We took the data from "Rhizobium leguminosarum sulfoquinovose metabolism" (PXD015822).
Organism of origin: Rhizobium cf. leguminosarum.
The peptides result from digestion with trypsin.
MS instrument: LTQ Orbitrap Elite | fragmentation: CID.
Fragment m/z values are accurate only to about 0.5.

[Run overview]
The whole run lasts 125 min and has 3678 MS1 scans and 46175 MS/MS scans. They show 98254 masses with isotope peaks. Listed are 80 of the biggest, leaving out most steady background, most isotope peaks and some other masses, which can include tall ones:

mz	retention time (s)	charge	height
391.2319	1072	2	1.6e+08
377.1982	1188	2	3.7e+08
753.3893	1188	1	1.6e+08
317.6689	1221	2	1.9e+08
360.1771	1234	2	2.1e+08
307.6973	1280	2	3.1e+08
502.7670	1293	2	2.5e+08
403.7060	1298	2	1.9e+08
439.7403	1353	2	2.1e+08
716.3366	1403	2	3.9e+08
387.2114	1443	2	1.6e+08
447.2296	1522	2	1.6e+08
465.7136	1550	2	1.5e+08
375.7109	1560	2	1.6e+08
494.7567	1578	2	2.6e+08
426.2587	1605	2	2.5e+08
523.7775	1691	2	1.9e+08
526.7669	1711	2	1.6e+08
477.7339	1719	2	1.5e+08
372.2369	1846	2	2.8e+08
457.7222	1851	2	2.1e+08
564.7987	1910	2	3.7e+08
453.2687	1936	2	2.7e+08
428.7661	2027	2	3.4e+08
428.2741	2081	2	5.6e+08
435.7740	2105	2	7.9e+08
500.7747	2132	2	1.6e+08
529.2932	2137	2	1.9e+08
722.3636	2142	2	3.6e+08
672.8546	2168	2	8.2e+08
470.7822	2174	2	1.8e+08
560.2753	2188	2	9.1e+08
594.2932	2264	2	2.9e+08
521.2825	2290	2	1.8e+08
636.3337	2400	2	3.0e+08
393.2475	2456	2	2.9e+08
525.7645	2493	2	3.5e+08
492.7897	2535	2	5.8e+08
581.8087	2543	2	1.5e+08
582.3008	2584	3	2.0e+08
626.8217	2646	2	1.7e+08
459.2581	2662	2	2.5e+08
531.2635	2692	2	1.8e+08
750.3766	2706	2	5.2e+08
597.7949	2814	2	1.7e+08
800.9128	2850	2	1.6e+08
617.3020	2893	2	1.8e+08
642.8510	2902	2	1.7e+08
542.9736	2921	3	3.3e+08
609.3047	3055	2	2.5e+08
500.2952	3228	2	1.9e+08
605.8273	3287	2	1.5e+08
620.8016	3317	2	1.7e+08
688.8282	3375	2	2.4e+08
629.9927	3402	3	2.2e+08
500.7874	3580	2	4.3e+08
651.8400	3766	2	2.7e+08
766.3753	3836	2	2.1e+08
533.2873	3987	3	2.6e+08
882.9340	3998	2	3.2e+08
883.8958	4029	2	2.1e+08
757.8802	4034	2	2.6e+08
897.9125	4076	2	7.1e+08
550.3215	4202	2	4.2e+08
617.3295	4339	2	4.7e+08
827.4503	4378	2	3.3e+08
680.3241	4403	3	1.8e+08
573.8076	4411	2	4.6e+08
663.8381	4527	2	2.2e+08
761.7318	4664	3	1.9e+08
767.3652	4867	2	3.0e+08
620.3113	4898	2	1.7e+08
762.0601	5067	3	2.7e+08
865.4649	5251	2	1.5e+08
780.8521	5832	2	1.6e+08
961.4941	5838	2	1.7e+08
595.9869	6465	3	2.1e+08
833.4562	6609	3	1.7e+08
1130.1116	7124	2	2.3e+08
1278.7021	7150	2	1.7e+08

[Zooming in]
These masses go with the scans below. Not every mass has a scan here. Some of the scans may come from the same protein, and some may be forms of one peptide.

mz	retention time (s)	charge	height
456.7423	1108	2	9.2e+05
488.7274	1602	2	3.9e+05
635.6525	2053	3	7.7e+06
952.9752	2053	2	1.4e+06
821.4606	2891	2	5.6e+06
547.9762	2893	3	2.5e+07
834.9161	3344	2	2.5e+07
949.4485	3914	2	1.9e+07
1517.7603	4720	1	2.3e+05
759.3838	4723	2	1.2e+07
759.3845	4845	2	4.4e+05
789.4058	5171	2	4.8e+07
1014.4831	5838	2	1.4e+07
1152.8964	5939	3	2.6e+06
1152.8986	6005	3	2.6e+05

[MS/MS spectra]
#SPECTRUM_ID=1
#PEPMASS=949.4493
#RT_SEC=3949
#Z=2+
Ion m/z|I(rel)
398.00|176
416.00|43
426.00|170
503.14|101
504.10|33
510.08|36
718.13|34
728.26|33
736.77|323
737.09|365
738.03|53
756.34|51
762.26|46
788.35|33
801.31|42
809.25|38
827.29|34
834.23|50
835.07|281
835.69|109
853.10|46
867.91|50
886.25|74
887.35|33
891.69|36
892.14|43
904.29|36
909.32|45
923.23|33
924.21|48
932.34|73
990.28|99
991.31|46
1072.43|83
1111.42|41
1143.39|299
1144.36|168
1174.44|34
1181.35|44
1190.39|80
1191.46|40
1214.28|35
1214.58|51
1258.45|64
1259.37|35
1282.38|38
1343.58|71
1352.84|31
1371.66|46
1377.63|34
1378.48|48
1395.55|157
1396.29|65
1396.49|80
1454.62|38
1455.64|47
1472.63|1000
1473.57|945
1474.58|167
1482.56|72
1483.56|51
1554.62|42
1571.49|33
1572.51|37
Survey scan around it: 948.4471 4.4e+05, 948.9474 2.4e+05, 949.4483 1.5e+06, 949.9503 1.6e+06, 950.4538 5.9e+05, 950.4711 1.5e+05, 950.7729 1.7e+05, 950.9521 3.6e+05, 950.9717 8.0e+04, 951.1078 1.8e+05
Top hit: DNPVPGQAESWTISPDGK (confidence 99%)
Protein: Peptide ABC transporter substrate-binding protein (GR204_08155, A0A6P0B459, Rhizobium leguminosarum)
Annotation: a4 or y4-H2O at 398.00, y4 at 416.00, b4 at 426.00, y5 at 503.14, y5 isotope at 504.10, y14++ at 737.09, b8-NH3 at 762.26, y16++ at 835.07, y8-NH3 at 886.25, y8-NH3 isotope at 887.35, y9 at 990.28, y9 isotope at 991.31, b11 at 1181.35, y11 at 1190.39, y11 isotope at 1191.46, b12 at 1282.38, b13-H2O at 1377.63, b13-NH3 at 1378.48, b13 at 1395.55, y14-NH3 at 1455.64, y14 at 1472.63, y14 isotope at 1473.57, b14 at 1482.56, b14 isotope at 1483.56, y15-NH3 at 1554.62

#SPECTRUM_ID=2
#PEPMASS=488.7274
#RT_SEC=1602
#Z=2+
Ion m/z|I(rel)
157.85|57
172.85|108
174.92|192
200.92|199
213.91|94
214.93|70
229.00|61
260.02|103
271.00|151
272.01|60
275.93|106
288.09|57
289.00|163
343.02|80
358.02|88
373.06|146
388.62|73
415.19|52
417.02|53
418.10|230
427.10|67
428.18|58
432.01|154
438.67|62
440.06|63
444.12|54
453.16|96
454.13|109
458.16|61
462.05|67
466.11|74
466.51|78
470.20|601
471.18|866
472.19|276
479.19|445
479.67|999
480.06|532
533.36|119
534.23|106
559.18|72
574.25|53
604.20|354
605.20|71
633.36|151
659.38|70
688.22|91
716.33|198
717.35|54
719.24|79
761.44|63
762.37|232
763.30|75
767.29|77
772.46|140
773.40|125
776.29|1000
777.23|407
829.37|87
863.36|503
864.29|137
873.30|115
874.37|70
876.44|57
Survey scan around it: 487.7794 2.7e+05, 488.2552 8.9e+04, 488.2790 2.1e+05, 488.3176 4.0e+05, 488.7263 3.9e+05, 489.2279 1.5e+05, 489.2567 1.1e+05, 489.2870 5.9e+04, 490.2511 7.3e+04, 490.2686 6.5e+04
Top hit: LSGDWENR (confidence 99%)
Protein: Peptide ABC transporter substrate-binding protein (GR204_08155, A0A6P0B459, Rhizobium leguminosarum)
Annotation: a2 at 172.85, y1 at 174.92, b2 at 200.92, y2-H2O at 271.00, y2 at 289.00, b4 at 373.06, y6++ at 388.62, y3 at 418.10, y7++ at 432.01, precursor-H2O++ at 479.67, b5 at 559.18, y4 at 604.20, y4 isotope at 605.20, b6 at 688.22, y5 at 719.24, y6 at 776.29, y6 isotope at 777.23, y7 at 863.36, y7 isotope at 864.29

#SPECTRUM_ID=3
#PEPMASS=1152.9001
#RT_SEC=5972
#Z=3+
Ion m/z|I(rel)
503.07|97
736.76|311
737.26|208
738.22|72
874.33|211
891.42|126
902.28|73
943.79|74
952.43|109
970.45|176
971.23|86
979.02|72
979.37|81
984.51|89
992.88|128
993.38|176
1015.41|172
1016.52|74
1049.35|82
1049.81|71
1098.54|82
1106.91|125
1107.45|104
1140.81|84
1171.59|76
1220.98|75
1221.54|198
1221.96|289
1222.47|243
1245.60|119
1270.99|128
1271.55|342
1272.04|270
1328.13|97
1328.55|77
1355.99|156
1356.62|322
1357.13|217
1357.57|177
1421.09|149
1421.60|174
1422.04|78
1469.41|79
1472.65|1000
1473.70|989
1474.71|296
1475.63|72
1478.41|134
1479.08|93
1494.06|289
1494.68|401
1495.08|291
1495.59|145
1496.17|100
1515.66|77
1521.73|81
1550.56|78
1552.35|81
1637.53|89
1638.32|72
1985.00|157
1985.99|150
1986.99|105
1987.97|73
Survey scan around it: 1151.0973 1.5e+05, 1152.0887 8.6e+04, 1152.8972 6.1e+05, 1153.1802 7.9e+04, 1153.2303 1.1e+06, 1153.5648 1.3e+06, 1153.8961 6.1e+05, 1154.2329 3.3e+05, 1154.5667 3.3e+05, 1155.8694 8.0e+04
Relative to scan 1, the neutral mass is about 1558.79 Da heavier. Recurring here: that scan's y5, y14 and y14++. Shifted by that mass: that scan's b4 to 1985.00 (b19 here).
Top hit: IAGDIFEGLVTEDAKDNPVPGQAESWTISPDGK (confidence 90%)
Protein: Peptide ABC transporter substrate-binding protein (GR204_08155, A0A6P0B459, Rhizobium leguminosarum)
Annotation: y5 at 503.07, y14++ at 736.76, b18++ at 943.79, b19++ at 993.38, b10 at 1015.41, b10 isotope at 1016.52, y20++ at 1049.35, b11-H2O at 1098.54, y21++ at 1106.91, y23++ at 1221.96, b12 at 1245.60, y24++ at 1271.55, y25++ at 1328.13, y26++ at 1356.62, b27++ at 1421.60, y14 at 1472.65, y14 isotope at 1473.70, y28++ at 1494.68, b29++ at 1521.73, y29++ at 1550.56, b19 at 1985.00, b19 isotope at 1985.99

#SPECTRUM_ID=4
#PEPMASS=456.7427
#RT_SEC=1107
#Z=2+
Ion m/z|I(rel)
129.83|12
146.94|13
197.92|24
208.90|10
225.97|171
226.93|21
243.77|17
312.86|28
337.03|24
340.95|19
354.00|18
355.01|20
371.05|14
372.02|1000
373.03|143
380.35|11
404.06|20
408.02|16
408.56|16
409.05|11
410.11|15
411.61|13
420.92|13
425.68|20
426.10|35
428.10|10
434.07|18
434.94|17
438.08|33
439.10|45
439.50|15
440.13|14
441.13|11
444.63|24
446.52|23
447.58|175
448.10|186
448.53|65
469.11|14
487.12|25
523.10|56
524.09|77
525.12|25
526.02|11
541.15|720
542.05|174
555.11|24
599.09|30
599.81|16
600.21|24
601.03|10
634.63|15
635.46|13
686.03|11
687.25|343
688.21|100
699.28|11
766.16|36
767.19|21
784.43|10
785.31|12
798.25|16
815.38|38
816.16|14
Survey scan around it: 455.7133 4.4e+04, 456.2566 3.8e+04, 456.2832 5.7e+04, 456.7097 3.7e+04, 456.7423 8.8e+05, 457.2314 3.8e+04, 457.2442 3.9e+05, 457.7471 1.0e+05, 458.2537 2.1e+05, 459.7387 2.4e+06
Top hit: PQSLDPQK (confidence 99%)
Protein: Peptide ABC transporter substrate-binding protein (GR204_08155, A0A6P0B459, Rhizobium leguminosarum)
Annotation: a2 at 197.92, b2 at 225.97, y3-NH3 at 355.01, y3 at 372.02, y3 isotope at 373.03, b4 at 426.10, precursor-H2O++ at 447.58, y4 at 487.12, b5-H2O at 523.10, b5-NH3 at 524.09, b5-NH3 isotope at 525.12, b5 at 541.15, b5 isotope at 542.05, y6 at 687.25, y6 isotope at 688.21, b7 at 766.16, b7 isotope at 767.19, y7 at 815.38

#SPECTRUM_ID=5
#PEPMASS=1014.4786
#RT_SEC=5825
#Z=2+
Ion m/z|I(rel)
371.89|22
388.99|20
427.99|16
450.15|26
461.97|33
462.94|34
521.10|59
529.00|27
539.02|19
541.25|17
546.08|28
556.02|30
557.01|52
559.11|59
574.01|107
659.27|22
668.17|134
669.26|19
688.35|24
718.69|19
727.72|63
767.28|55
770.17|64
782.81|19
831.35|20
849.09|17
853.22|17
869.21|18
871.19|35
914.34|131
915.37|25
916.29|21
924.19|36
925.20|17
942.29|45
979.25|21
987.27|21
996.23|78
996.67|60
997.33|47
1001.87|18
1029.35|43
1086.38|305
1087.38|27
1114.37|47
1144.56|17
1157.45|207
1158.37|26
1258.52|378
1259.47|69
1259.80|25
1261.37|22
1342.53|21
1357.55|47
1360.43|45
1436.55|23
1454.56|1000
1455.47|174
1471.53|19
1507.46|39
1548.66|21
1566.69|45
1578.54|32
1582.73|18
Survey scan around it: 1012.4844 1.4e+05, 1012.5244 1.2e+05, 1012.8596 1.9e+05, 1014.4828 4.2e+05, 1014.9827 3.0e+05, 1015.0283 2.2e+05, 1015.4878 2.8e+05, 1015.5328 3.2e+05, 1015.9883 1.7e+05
Top hit: WSDGQPVTAGDFVFAFQR (confidence 99%)
Protein: Peptide ABC transporter substrate-binding protein (GR204_08155, A0A6P0B459, Rhizobium leguminosarum)
Annotation: b3 at 388.99, b4-H2O at 427.99, y3 at 450.15, y4 at 521.10, a5 at 546.08, b5-H2O at 556.02, b5-NH3 at 557.01, b5 at 574.01, y5 at 668.17, y5 isotope at 669.26, y13++ at 727.72, y6 at 767.28, b7 at 770.17, b8-H2O at 853.22, b8 at 871.19, y7 at 914.34, y7 isotope at 915.37, b9-H2O at 924.19, b9 at 942.29, y8 at 1029.35, y9 at 1086.38, y9 isotope at 1087.38, b11 at 1114.37, y10 at 1157.45, y10 isotope at 1158.37, y11 at 1258.52, y11 isotope at 1259.47, b12 at 1261.37, b13-H2O at 1342.53, y12 at 1357.55, b13 at 1360.43, y13-H2O at 1436.55, y13 at 1454.56, y13 isotope at 1455.47, b14 at 1507.46, b15 at 1578.54

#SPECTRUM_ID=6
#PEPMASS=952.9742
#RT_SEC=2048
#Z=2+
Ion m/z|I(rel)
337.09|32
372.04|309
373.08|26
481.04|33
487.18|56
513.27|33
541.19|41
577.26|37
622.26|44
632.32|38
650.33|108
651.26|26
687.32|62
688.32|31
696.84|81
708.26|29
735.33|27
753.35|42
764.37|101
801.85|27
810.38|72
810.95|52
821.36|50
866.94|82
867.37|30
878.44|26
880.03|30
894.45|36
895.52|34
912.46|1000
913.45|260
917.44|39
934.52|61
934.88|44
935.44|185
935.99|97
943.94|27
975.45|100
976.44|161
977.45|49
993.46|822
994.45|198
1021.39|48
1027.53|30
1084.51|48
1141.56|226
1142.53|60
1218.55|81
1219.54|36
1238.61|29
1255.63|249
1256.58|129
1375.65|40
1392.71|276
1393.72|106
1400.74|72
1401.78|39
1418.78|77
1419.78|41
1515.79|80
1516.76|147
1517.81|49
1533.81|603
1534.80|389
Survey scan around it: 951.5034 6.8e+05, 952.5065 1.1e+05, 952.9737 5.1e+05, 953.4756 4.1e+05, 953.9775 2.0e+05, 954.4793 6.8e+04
Relative to scan 4, this peptide measures about 992.46 Da heavier. Recurring here: that scan's y3, y4 and y6. Moved by the same mass: scan 4's b2 to 1218.55 (b12 here), b4 to 1418.78 (b14 here), b5 to 1533.81 (b15 here).
Top hit: ATLNIHNGGDPQSLDPQK (confidence 99%)
Protein: Peptide ABC transporter substrate-binding protein (GR204_08155, A0A6P0B459, Rhizobium leguminosarum)
Annotation: y3 at 372.04, y3 isotope at 373.08, y4 at 487.18, b5 at 513.27, a6 at 622.26, b6-H2O at 632.32, b6 at 650.33, b6 isotope at 651.26, y6 at 687.32, y6 isotope at 688.32, y13++ at 696.84, y14++ at 753.35, b7 at 764.37, y15++ at 810.38, b8 at 821.36, y16++ at 866.94, b9 at 878.44, y8-H2O at 894.45, y8 at 912.46, y8 isotope at 913.45, y17++ at 917.44, precursor-H2O++ at 943.94, b10-H2O at 975.45, b10-NH3 at 976.44, b10-NH3 isotope at 977.45, b10 at 993.46, b10 isotope at 994.45, y9 at 1027.53, y10 at 1084.51, y11 at 1141.56, y11 isotope at 1142.53, b12 at 1218.55, b12 isotope at 1219.54, y12-NH3 at 1238.61, y12 at 1255.63, y12 isotope at 1256.58, y13-NH3 at 1375.65, y13 at 1392.71, y13 isotope at 1393.72, b14-H2O at 1400.74, b14 at 1418.78, b14 isotope at 1419.78, b15-H2O at 1515.79, b15-NH3 at 1516.76, b15-NH3 isotope at 1517.81, b15 at 1533.81, b15 isotope at 1534.80

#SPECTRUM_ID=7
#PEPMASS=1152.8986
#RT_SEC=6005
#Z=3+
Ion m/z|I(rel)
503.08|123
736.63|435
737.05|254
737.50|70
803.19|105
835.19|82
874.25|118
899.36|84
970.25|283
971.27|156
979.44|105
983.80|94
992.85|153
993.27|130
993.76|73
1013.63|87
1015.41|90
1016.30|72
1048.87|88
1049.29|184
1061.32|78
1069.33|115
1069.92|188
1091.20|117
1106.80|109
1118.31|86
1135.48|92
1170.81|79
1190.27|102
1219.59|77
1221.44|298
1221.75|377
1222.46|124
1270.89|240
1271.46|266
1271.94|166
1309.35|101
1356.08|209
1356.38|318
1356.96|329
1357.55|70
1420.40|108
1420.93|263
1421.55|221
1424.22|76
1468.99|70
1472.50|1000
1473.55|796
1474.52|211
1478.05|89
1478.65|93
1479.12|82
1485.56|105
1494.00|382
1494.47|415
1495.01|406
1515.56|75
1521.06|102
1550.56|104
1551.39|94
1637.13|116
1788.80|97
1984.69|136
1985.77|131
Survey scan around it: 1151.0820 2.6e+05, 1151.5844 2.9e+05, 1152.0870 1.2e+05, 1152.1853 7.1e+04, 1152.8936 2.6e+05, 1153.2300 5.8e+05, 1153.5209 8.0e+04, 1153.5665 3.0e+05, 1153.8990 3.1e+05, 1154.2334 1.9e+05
The same precursor as scan 3. The peaks in common include that scan's y14++, y20++, y21++, y23++, y24++, y26++, y28++ and y29++.
Top hit: IAGDIFEGLVTEDAKDNPVPGQAESWTISPDGK (confidence 99%)
Protein: Peptide ABC transporter substrate-binding protein (GR204_08155, A0A6P0B459, Rhizobium leguminosarum)
Annotation: y5 at 503.08, y14++ at 737.05, y16++ at 835.19, b19++ at 992.85, y19++ at 1013.63, b10 at 1015.41, b10 isotope at 1016.30, y20++ at 1049.29, b21-H2O++ at 1061.32, b21++ at 1069.92, y21++ at 1106.80, y22++ at 1170.81, y23++ at 1221.75, y24++ at 1271.46, y26++ at 1356.38, y27++ at 1420.93, b27++ at 1421.55, b28-H2O++ at 1468.99, y14 at 1472.50, y14 isotope at 1473.55, b28++ at 1478.05, y28++ at 1494.47, b29++ at 1521.06, y29++ at 1550.56, y31++ at 1637.13, b17 at 1788.80

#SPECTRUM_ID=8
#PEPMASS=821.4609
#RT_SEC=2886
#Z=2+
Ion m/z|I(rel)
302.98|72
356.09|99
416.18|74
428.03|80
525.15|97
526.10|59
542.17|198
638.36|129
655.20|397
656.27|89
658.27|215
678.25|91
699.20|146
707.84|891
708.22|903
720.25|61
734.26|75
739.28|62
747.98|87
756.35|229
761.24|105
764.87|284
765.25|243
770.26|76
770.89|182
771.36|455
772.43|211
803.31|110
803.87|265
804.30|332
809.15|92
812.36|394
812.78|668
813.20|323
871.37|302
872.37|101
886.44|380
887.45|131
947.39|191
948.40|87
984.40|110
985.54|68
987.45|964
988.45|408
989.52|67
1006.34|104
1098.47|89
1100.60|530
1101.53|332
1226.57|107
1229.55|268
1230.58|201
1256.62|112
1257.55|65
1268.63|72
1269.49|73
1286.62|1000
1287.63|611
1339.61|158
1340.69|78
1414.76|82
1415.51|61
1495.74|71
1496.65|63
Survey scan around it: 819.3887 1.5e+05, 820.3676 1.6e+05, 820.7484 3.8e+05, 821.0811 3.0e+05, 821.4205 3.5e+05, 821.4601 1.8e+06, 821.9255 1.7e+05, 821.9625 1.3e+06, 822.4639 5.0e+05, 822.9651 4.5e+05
Top hit: INKGEITDLNQLGVK (confidence 99%)
Protein: Peptide ABC transporter substrate-binding protein (GR204_08155, A0A6P0B459, Rhizobium leguminosarum)
Annotation: y3 at 302.98, b3 at 356.09, y4 at 416.18, b5-NH3 at 525.15, b5 at 542.17, b6-NH3 at 638.36, b6 at 655.20, b6 isotope at 656.27, y6 at 658.27, y13++ at 708.22, b7-NH3 at 739.28, b7 at 756.35, y14++ at 764.87, y7 at 771.36, y7 isotope at 772.43, precursor-H2O++ at 812.78, b8 at 871.37, b8 isotope at 872.37, y8 at 886.44, y8 isotope at 887.45, b9 at 984.40, b9 isotope at 985.54, y9 at 987.45, y9 isotope at 988.45, b10 at 1098.47, y10 at 1100.60, y10 isotope at 1101.53, b11 at 1226.57, y11 at 1229.55, y11 isotope at 1230.58, y12-H2O at 1268.63, y12-NH3 at 1269.49, y12 at 1286.62, y12 isotope at 1287.63, b12 at 1339.61, b12 isotope at 1340.69, y13 at 1414.76, b14 at 1495.74, b14 isotope at 1496.65

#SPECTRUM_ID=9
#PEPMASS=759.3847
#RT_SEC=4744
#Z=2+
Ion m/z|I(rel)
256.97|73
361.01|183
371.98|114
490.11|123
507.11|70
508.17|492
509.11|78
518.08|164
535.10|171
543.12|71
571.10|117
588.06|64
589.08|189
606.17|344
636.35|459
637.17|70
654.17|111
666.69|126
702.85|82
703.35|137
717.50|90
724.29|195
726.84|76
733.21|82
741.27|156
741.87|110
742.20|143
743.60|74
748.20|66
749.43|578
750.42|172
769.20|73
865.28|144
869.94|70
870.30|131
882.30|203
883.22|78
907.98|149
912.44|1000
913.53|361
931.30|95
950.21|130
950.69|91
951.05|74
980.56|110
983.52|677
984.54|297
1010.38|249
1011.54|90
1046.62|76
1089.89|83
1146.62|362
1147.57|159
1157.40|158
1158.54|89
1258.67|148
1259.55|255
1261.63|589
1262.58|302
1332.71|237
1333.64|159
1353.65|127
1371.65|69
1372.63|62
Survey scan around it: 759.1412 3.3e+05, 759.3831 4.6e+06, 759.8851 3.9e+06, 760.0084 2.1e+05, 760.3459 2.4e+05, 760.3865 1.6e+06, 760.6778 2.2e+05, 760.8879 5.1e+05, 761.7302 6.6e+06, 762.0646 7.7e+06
Top hit: NAADYAYLQFTIK (confidence 99%)
Protein: Peptide ABC transporter substrate-binding protein (GR204_08155, A0A6P0B459, Rhizobium leguminosarum)
Annotation: b3 at 256.97, b4 at 371.98, a5 at 507.11, y4 at 508.17, y4 isotope at 509.11, b5-NH3 at 518.08, b5 at 535.10, b6-H2O at 588.06, b6-NH3 at 589.08, b6 at 606.17, y5 at 636.35, y5 isotope at 637.17, y11++ at 666.69, a7 at 741.27, y6 at 749.43, b7 at 769.20, b8-NH3 at 865.28, b8 at 882.30, b8 isotope at 883.22, y7 at 912.44, y7 isotope at 913.53, y8 at 983.52, y8 isotope at 984.54, b9 at 1010.38, b9 isotope at 1011.54, y9 at 1146.62, y9 isotope at 1147.57, b10 at 1157.40, b10 isotope at 1158.54, y10 at 1261.63, y10 isotope at 1262.58, y11 at 1332.71, y11 isotope at 1333.64, b12-H2O at 1353.65, b12 at 1371.65, b12 isotope at 1372.63

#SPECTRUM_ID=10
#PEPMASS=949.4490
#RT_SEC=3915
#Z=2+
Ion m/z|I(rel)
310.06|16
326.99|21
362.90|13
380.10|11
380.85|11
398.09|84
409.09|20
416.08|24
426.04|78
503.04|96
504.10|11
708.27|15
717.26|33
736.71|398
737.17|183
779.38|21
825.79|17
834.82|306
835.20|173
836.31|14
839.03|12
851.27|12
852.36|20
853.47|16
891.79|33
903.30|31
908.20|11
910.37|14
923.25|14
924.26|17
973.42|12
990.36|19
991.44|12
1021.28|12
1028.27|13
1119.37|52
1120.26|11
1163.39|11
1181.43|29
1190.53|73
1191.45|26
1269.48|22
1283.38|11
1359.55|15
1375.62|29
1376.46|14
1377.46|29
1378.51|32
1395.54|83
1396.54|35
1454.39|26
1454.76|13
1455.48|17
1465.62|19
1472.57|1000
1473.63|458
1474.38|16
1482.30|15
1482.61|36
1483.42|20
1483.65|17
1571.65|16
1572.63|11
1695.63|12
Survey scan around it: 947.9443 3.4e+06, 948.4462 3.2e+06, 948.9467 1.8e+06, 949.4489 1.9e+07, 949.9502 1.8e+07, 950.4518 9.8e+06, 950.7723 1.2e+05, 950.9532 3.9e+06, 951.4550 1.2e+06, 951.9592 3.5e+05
The same precursor as scan 1. Shared peaks include that scan's b13, b14, y4, y5, y11, y14, y14++ and y16++.
Top hit: DNPVPGQAESWTISPDGK (confidence 99%)
Protein: Peptide ABC transporter substrate-binding protein (GR204_08155, A0A6P0B459, Rhizobium leguminosarum)
Annotation: b3 at 326.99, a4 or y4-H2O at 398.09, b4-NH3 at 409.09, y4 at 416.08, b4 at 426.04, y5 at 503.04, y5 isotope at 504.10, y7 at 717.26, y14++ at 736.71, b8 at 779.38, y16++ at 834.82, y17++ at 891.79, y8 at 903.30, y10 at 1119.37, y10 isotope at 1120.26, b11 at 1181.43, y11 at 1190.53, y11 isotope at 1191.45, y13 at 1375.62, y13 isotope at 1376.46, b13-H2O at 1377.46, b13-NH3 at 1378.51, b13 at 1395.54, b13 isotope at 1396.54, y14 at 1472.57, y14 isotope at 1473.63, b14 at 1482.61, b14 isotope at 1483.42

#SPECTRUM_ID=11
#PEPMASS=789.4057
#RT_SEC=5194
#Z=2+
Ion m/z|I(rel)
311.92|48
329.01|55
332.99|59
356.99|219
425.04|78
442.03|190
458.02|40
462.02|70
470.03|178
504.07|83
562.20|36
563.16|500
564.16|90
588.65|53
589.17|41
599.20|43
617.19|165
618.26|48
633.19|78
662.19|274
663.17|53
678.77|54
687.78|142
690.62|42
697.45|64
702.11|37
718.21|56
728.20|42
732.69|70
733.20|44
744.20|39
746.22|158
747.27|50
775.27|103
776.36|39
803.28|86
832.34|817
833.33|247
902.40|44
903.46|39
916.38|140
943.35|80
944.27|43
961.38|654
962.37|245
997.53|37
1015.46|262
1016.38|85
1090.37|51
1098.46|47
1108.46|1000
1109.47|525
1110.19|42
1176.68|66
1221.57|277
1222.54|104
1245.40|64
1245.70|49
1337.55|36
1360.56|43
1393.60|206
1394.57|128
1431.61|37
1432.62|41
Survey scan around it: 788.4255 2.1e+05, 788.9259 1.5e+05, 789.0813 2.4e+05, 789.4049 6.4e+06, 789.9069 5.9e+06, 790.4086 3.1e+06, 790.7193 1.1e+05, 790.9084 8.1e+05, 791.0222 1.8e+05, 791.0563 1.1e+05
Top hit: IAGDIFEGLVTEDAK (confidence 99%)
Protein: Peptide ABC transporter substrate-binding protein (GR204_08155, A0A6P0B459, Rhizobium leguminosarum)
Annotation: a4 at 329.01, y3 at 332.99, b4 at 356.99, a5 at 442.03, y4 at 462.02, b5 at 470.03, y5 at 563.16, y5 isotope at 564.16, a6 at 589.17, b6-H2O at 599.20, b6 at 617.19, b6 isotope at 618.26, y6 at 662.19, y6 isotope at 663.17, y13++ at 697.45, b7-H2O at 728.20, y14++ at 732.69, b7 at 746.22, b7 isotope at 747.27, y7 at 775.27, y7 isotope at 776.36, b8 at 803.28, y8 at 832.34, y8 isotope at 833.33, b9 at 916.38, y9-H2O at 943.35, y9 at 961.38, y9 isotope at 962.37, b10-H2O at 997.53, b10 at 1015.46, b10 isotope at 1016.38, y10-H2O at 1090.37, b11-H2O at 1098.46, y10 at 1108.46, y10 isotope at 1109.47, y11 at 1221.57, y11 isotope at 1222.54, b12 at 1245.40, b13 at 1360.56, y13 at 1393.60, y13 isotope at 1394.57, b14 at 1431.61, b14 isotope at 1432.62

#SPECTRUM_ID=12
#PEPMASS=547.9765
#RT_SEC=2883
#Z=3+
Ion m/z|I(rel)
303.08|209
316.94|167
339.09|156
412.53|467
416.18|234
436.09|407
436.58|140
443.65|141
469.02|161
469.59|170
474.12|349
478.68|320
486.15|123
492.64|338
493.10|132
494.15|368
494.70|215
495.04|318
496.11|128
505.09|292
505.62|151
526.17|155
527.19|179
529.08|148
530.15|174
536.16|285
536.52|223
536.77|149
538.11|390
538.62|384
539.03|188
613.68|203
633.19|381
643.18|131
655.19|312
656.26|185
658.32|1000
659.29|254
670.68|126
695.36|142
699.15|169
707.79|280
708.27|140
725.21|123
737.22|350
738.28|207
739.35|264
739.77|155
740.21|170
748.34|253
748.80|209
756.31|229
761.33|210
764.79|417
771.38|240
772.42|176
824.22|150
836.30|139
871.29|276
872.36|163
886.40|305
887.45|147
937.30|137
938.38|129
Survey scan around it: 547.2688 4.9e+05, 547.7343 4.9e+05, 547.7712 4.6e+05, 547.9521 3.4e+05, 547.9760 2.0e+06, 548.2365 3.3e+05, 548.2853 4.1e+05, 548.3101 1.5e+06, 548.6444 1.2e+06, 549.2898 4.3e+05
Same neutral mass as scan 8, in a different charge state and at about the same time. Recurring here: scan 8's b8, y3, y4, y6, y7, y8, y13++ and y14++.
Top hit: INKGEITDLNQLGVK (confidence 99%)
Protein: Peptide ABC transporter substrate-binding protein (GR204_08155, A0A6P0B459, Rhizobium leguminosarum)
Annotation: y3 at 303.08, b3-NH3 at 339.09, y4 at 416.18, b8++ at 436.09, y8++ at 443.65, b9++ at 492.64, y9++ at 494.15, y5-NH3 at 527.19, b11++ at 613.68, b6 at 655.19, y6 at 658.32, y6 isotope at 659.29, y13++ at 707.79, b14-H2O++ or b7-NH3 at 739.35, b14++ at 748.34, b7 at 756.31, y14++ at 764.79, y7 at 771.38, b8 at 871.29, b8 isotope at 872.36, y8 at 886.40, y8 isotope at 887.45

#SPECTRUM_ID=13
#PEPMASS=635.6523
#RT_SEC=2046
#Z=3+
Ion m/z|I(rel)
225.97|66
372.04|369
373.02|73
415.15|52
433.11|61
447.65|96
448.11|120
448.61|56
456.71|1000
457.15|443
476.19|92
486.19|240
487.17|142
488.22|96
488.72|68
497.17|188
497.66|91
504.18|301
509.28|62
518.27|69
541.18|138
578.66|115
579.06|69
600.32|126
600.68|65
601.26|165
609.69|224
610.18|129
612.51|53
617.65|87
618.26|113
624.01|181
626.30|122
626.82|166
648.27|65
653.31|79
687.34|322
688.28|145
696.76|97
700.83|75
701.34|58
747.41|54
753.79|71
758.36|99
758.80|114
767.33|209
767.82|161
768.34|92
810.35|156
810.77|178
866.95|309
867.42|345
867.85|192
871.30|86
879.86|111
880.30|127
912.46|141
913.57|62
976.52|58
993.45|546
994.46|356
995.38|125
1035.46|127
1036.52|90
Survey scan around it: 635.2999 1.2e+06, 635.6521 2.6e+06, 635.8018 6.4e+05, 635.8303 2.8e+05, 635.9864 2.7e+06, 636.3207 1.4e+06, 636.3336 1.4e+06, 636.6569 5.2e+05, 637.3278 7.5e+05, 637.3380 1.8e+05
Same neutral mass as scan 6, at another charge and at about the same time. The peaks in common include that scan's b10, y3, y6, y8, y13++, y15++ and y16++.
Top hit: ATLNIHNGGDPQSLDPQK (confidence 99%)
Protein: Peptide ABC transporter substrate-binding protein (GR204_08155, A0A6P0B459, Rhizobium leguminosarum)
Annotation: y3 at 372.04, y3 isotope at 373.02, y8++ at 456.71, b10++ at 497.17, y5 at 600.32, b12++ at 609.69, b13++ at 653.31, y6 at 687.34, y6 isotope at 688.28, y13++ at 696.76, b14-H2O++ at 700.83, b7-NH3 at 747.41, b15-H2O++ at 758.36, b15++ at 767.33, y15++ at 810.35, y16++ at 867.42, b17++ at 879.86, y8 at 912.46, y8 isotope at 913.57, b10-NH3 at 976.52, b10 at 993.45, b10 isotope at 994.46

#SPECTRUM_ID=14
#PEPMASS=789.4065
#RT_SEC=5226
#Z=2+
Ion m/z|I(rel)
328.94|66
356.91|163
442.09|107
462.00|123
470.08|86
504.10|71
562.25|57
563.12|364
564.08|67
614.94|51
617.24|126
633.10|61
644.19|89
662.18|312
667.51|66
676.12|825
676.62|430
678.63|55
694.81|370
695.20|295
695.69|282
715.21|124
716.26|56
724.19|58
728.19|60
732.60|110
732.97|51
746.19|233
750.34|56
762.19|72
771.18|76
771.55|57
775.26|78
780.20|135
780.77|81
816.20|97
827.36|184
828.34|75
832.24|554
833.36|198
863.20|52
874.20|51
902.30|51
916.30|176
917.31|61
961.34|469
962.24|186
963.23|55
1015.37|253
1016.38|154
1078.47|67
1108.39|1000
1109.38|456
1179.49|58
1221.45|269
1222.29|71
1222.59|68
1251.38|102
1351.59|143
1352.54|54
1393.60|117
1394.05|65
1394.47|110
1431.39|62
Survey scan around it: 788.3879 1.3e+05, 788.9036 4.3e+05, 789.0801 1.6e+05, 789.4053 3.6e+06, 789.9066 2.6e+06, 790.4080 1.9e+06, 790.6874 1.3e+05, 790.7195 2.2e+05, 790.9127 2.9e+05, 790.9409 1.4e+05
The same precursor as scan 11. Shared peaks include that scan's y5, y6, y8, y9, y10, y11, y13 and y14++.
Top hit: IAGDIFEGLVTEDAK (confidence 99%)
Protein: Peptide ABC transporter substrate-binding protein (GR204_08155, A0A6P0B459, Rhizobium leguminosarum)
Annotation: a4 at 328.94, b4 at 356.91, a5 at 442.09, y4 at 462.00, b5 at 470.08, y5 at 563.12, y5 isotope at 564.08, b6 at 617.24, y6-H2O at 644.19, y6 at 662.18, b7-H2O at 728.19, y14++ at 732.60, b7 at 746.19, precursor-H2O++ at 780.20, y8 at 832.24, y8 isotope at 833.36, b9 at 916.30, b9 isotope at 917.31, y9 at 961.34, y9 isotope at 962.24, b10 at 1015.37, b10 isotope at 1016.38, y10 at 1108.39, y10 isotope at 1109.38, y11 at 1221.45, y11 isotope at 1222.29, y13 at 1393.60, b14 at 1431.39

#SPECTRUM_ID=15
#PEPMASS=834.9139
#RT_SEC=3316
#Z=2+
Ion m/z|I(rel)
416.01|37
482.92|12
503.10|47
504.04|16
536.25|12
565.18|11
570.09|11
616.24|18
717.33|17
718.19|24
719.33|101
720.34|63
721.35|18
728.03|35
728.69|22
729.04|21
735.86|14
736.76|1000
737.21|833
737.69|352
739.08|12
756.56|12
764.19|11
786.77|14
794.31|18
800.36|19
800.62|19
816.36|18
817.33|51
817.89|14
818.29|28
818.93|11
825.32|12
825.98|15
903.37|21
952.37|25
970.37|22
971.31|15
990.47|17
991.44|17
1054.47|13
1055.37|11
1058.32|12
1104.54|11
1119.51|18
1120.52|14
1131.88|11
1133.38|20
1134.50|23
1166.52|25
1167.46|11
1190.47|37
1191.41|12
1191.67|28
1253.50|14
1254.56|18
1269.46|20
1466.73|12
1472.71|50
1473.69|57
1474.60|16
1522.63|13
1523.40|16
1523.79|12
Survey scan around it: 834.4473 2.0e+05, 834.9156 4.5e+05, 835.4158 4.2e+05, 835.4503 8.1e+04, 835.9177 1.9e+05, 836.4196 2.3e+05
Compared with scan 10, the neutral mass is about 229.07 Da lighter. Shared peaks include that scan's y4, y5, y8, y11, y14 and y14++. Shifted by that mass: that scan's b11 to 952.37 (b9 here), b13 to 1166.52 (b11 here).
Top hit: PVPGQAESWTISPDGK (confidence 99%)
Protein: Peptide ABC transporter substrate-binding protein (GR204_08155, A0A6P0B459, Rhizobium leguminosarum)
Annotation: y4 at 416.01, y5 at 503.10, y5 isotope at 504.04, y14++ at 736.76, y8 at 903.37, b9 at 952.37, b11 at 1166.52, b11 isotope at 1167.46, y11 at 1190.47, y11 isotope at 1191.41, y14 at 1472.71, y14 isotope at 1473.69

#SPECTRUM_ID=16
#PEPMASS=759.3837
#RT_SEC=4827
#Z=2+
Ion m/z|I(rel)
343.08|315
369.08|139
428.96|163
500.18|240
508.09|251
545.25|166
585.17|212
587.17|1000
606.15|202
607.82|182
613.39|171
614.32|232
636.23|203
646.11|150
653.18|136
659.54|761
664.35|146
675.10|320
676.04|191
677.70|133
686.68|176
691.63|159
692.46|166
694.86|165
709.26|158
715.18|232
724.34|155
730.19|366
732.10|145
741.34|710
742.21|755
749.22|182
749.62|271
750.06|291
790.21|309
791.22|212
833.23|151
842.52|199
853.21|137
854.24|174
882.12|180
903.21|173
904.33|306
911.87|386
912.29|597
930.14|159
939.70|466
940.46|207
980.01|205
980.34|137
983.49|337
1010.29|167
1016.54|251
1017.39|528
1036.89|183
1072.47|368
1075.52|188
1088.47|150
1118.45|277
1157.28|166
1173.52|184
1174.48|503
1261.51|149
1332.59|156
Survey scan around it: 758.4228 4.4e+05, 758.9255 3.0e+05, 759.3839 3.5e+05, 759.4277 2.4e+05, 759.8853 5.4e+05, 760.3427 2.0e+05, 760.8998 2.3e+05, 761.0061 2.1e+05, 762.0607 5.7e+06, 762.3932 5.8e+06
The same precursor as scan 9. The peaks in common include scan 9's b10, y4, y5, y6, y7, y8, y10 and y11.
Top hit: NAADYAYLQFTIK (confidence 99%)
Protein: Peptide ABC transporter substrate-binding protein (GR204_08155, A0A6P0B459, Rhizobium leguminosarum)
Annotation: y4 at 508.09, b6 at 606.15, y5 at 636.23, y6 at 749.22, b8 at 882.12, y7 at 912.29, y8 at 983.49, b9 at 1010.29, b10 at 1157.28, y10 at 1261.51, y11 at 1332.59

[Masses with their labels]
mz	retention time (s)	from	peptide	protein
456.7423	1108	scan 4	PQSLDPQK	Peptide ABC transporter substrate-binding protein (A0A6P0B459)
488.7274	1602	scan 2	LSGDWENR	Peptide ABC transporter substrate-binding protein (A0A6P0B459)
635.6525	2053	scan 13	ATLNIHNGGDPQSLDPQK	Peptide ABC transporter substrate-binding protein (A0A6P0B459)
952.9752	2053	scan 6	ATLNIHNGGDPQSLDPQK	Peptide ABC transporter substrate-binding protein (A0A6P0B459)
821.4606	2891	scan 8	INKGEITDLNQLGVK	Peptide ABC transporter substrate-binding protein (A0A6P0B459)
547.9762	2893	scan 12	INKGEITDLNQLGVK	Peptide ABC transporter substrate-binding protein (A0A6P0B459)
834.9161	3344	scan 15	PVPGQAESWTISPDGK	Peptide ABC transporter substrate-binding protein (A0A6P0B459)
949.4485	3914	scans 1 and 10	DNPVPGQAESWTISPDGK	Peptide ABC transporter substrate-binding protein (A0A6P0B459)
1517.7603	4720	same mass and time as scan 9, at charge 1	NAADYAYLQFTIK	Peptide ABC transporter substrate-binding protein (A0A6P0B459)
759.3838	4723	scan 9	NAADYAYLQFTIK	Peptide ABC transporter substrate-binding protein (A0A6P0B459)
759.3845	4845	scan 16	NAADYAYLQFTIK	Peptide ABC transporter substrate-binding protein (A0A6P0B459)
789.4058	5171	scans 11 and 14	IAGDIFEGLVTEDAK	Peptide ABC transporter substrate-binding protein (A0A6P0B459)
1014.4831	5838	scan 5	WSDGQPVTAGDFVFAFQR	Peptide ABC transporter substrate-binding protein (A0A6P0B459)
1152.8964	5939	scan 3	IAGDIFEGLVTEDAKDNPVPGQAESWTISPDGK	Peptide ABC transporter substrate-binding protein (A0A6P0B459)
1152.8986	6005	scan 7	IAGDIFEGLVTEDAKDNPVPGQAESWTISPDGK	Peptide ABC transporter substrate-binding protein (A0A6P0B459)

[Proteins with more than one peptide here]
- Scans 1, 2, 3, 4, 5, 6, 7, 8, 9, 10, 11, 12, 13, 14, 15 and 16: 10 peptides of Peptide ABC transporter substrate-binding protein (GR204_08155, A0A6P0B459, Rhizobium leguminosarum). These scans cover residues 25-83, 95-112, 118-130 and 135-149 of its 526 residues.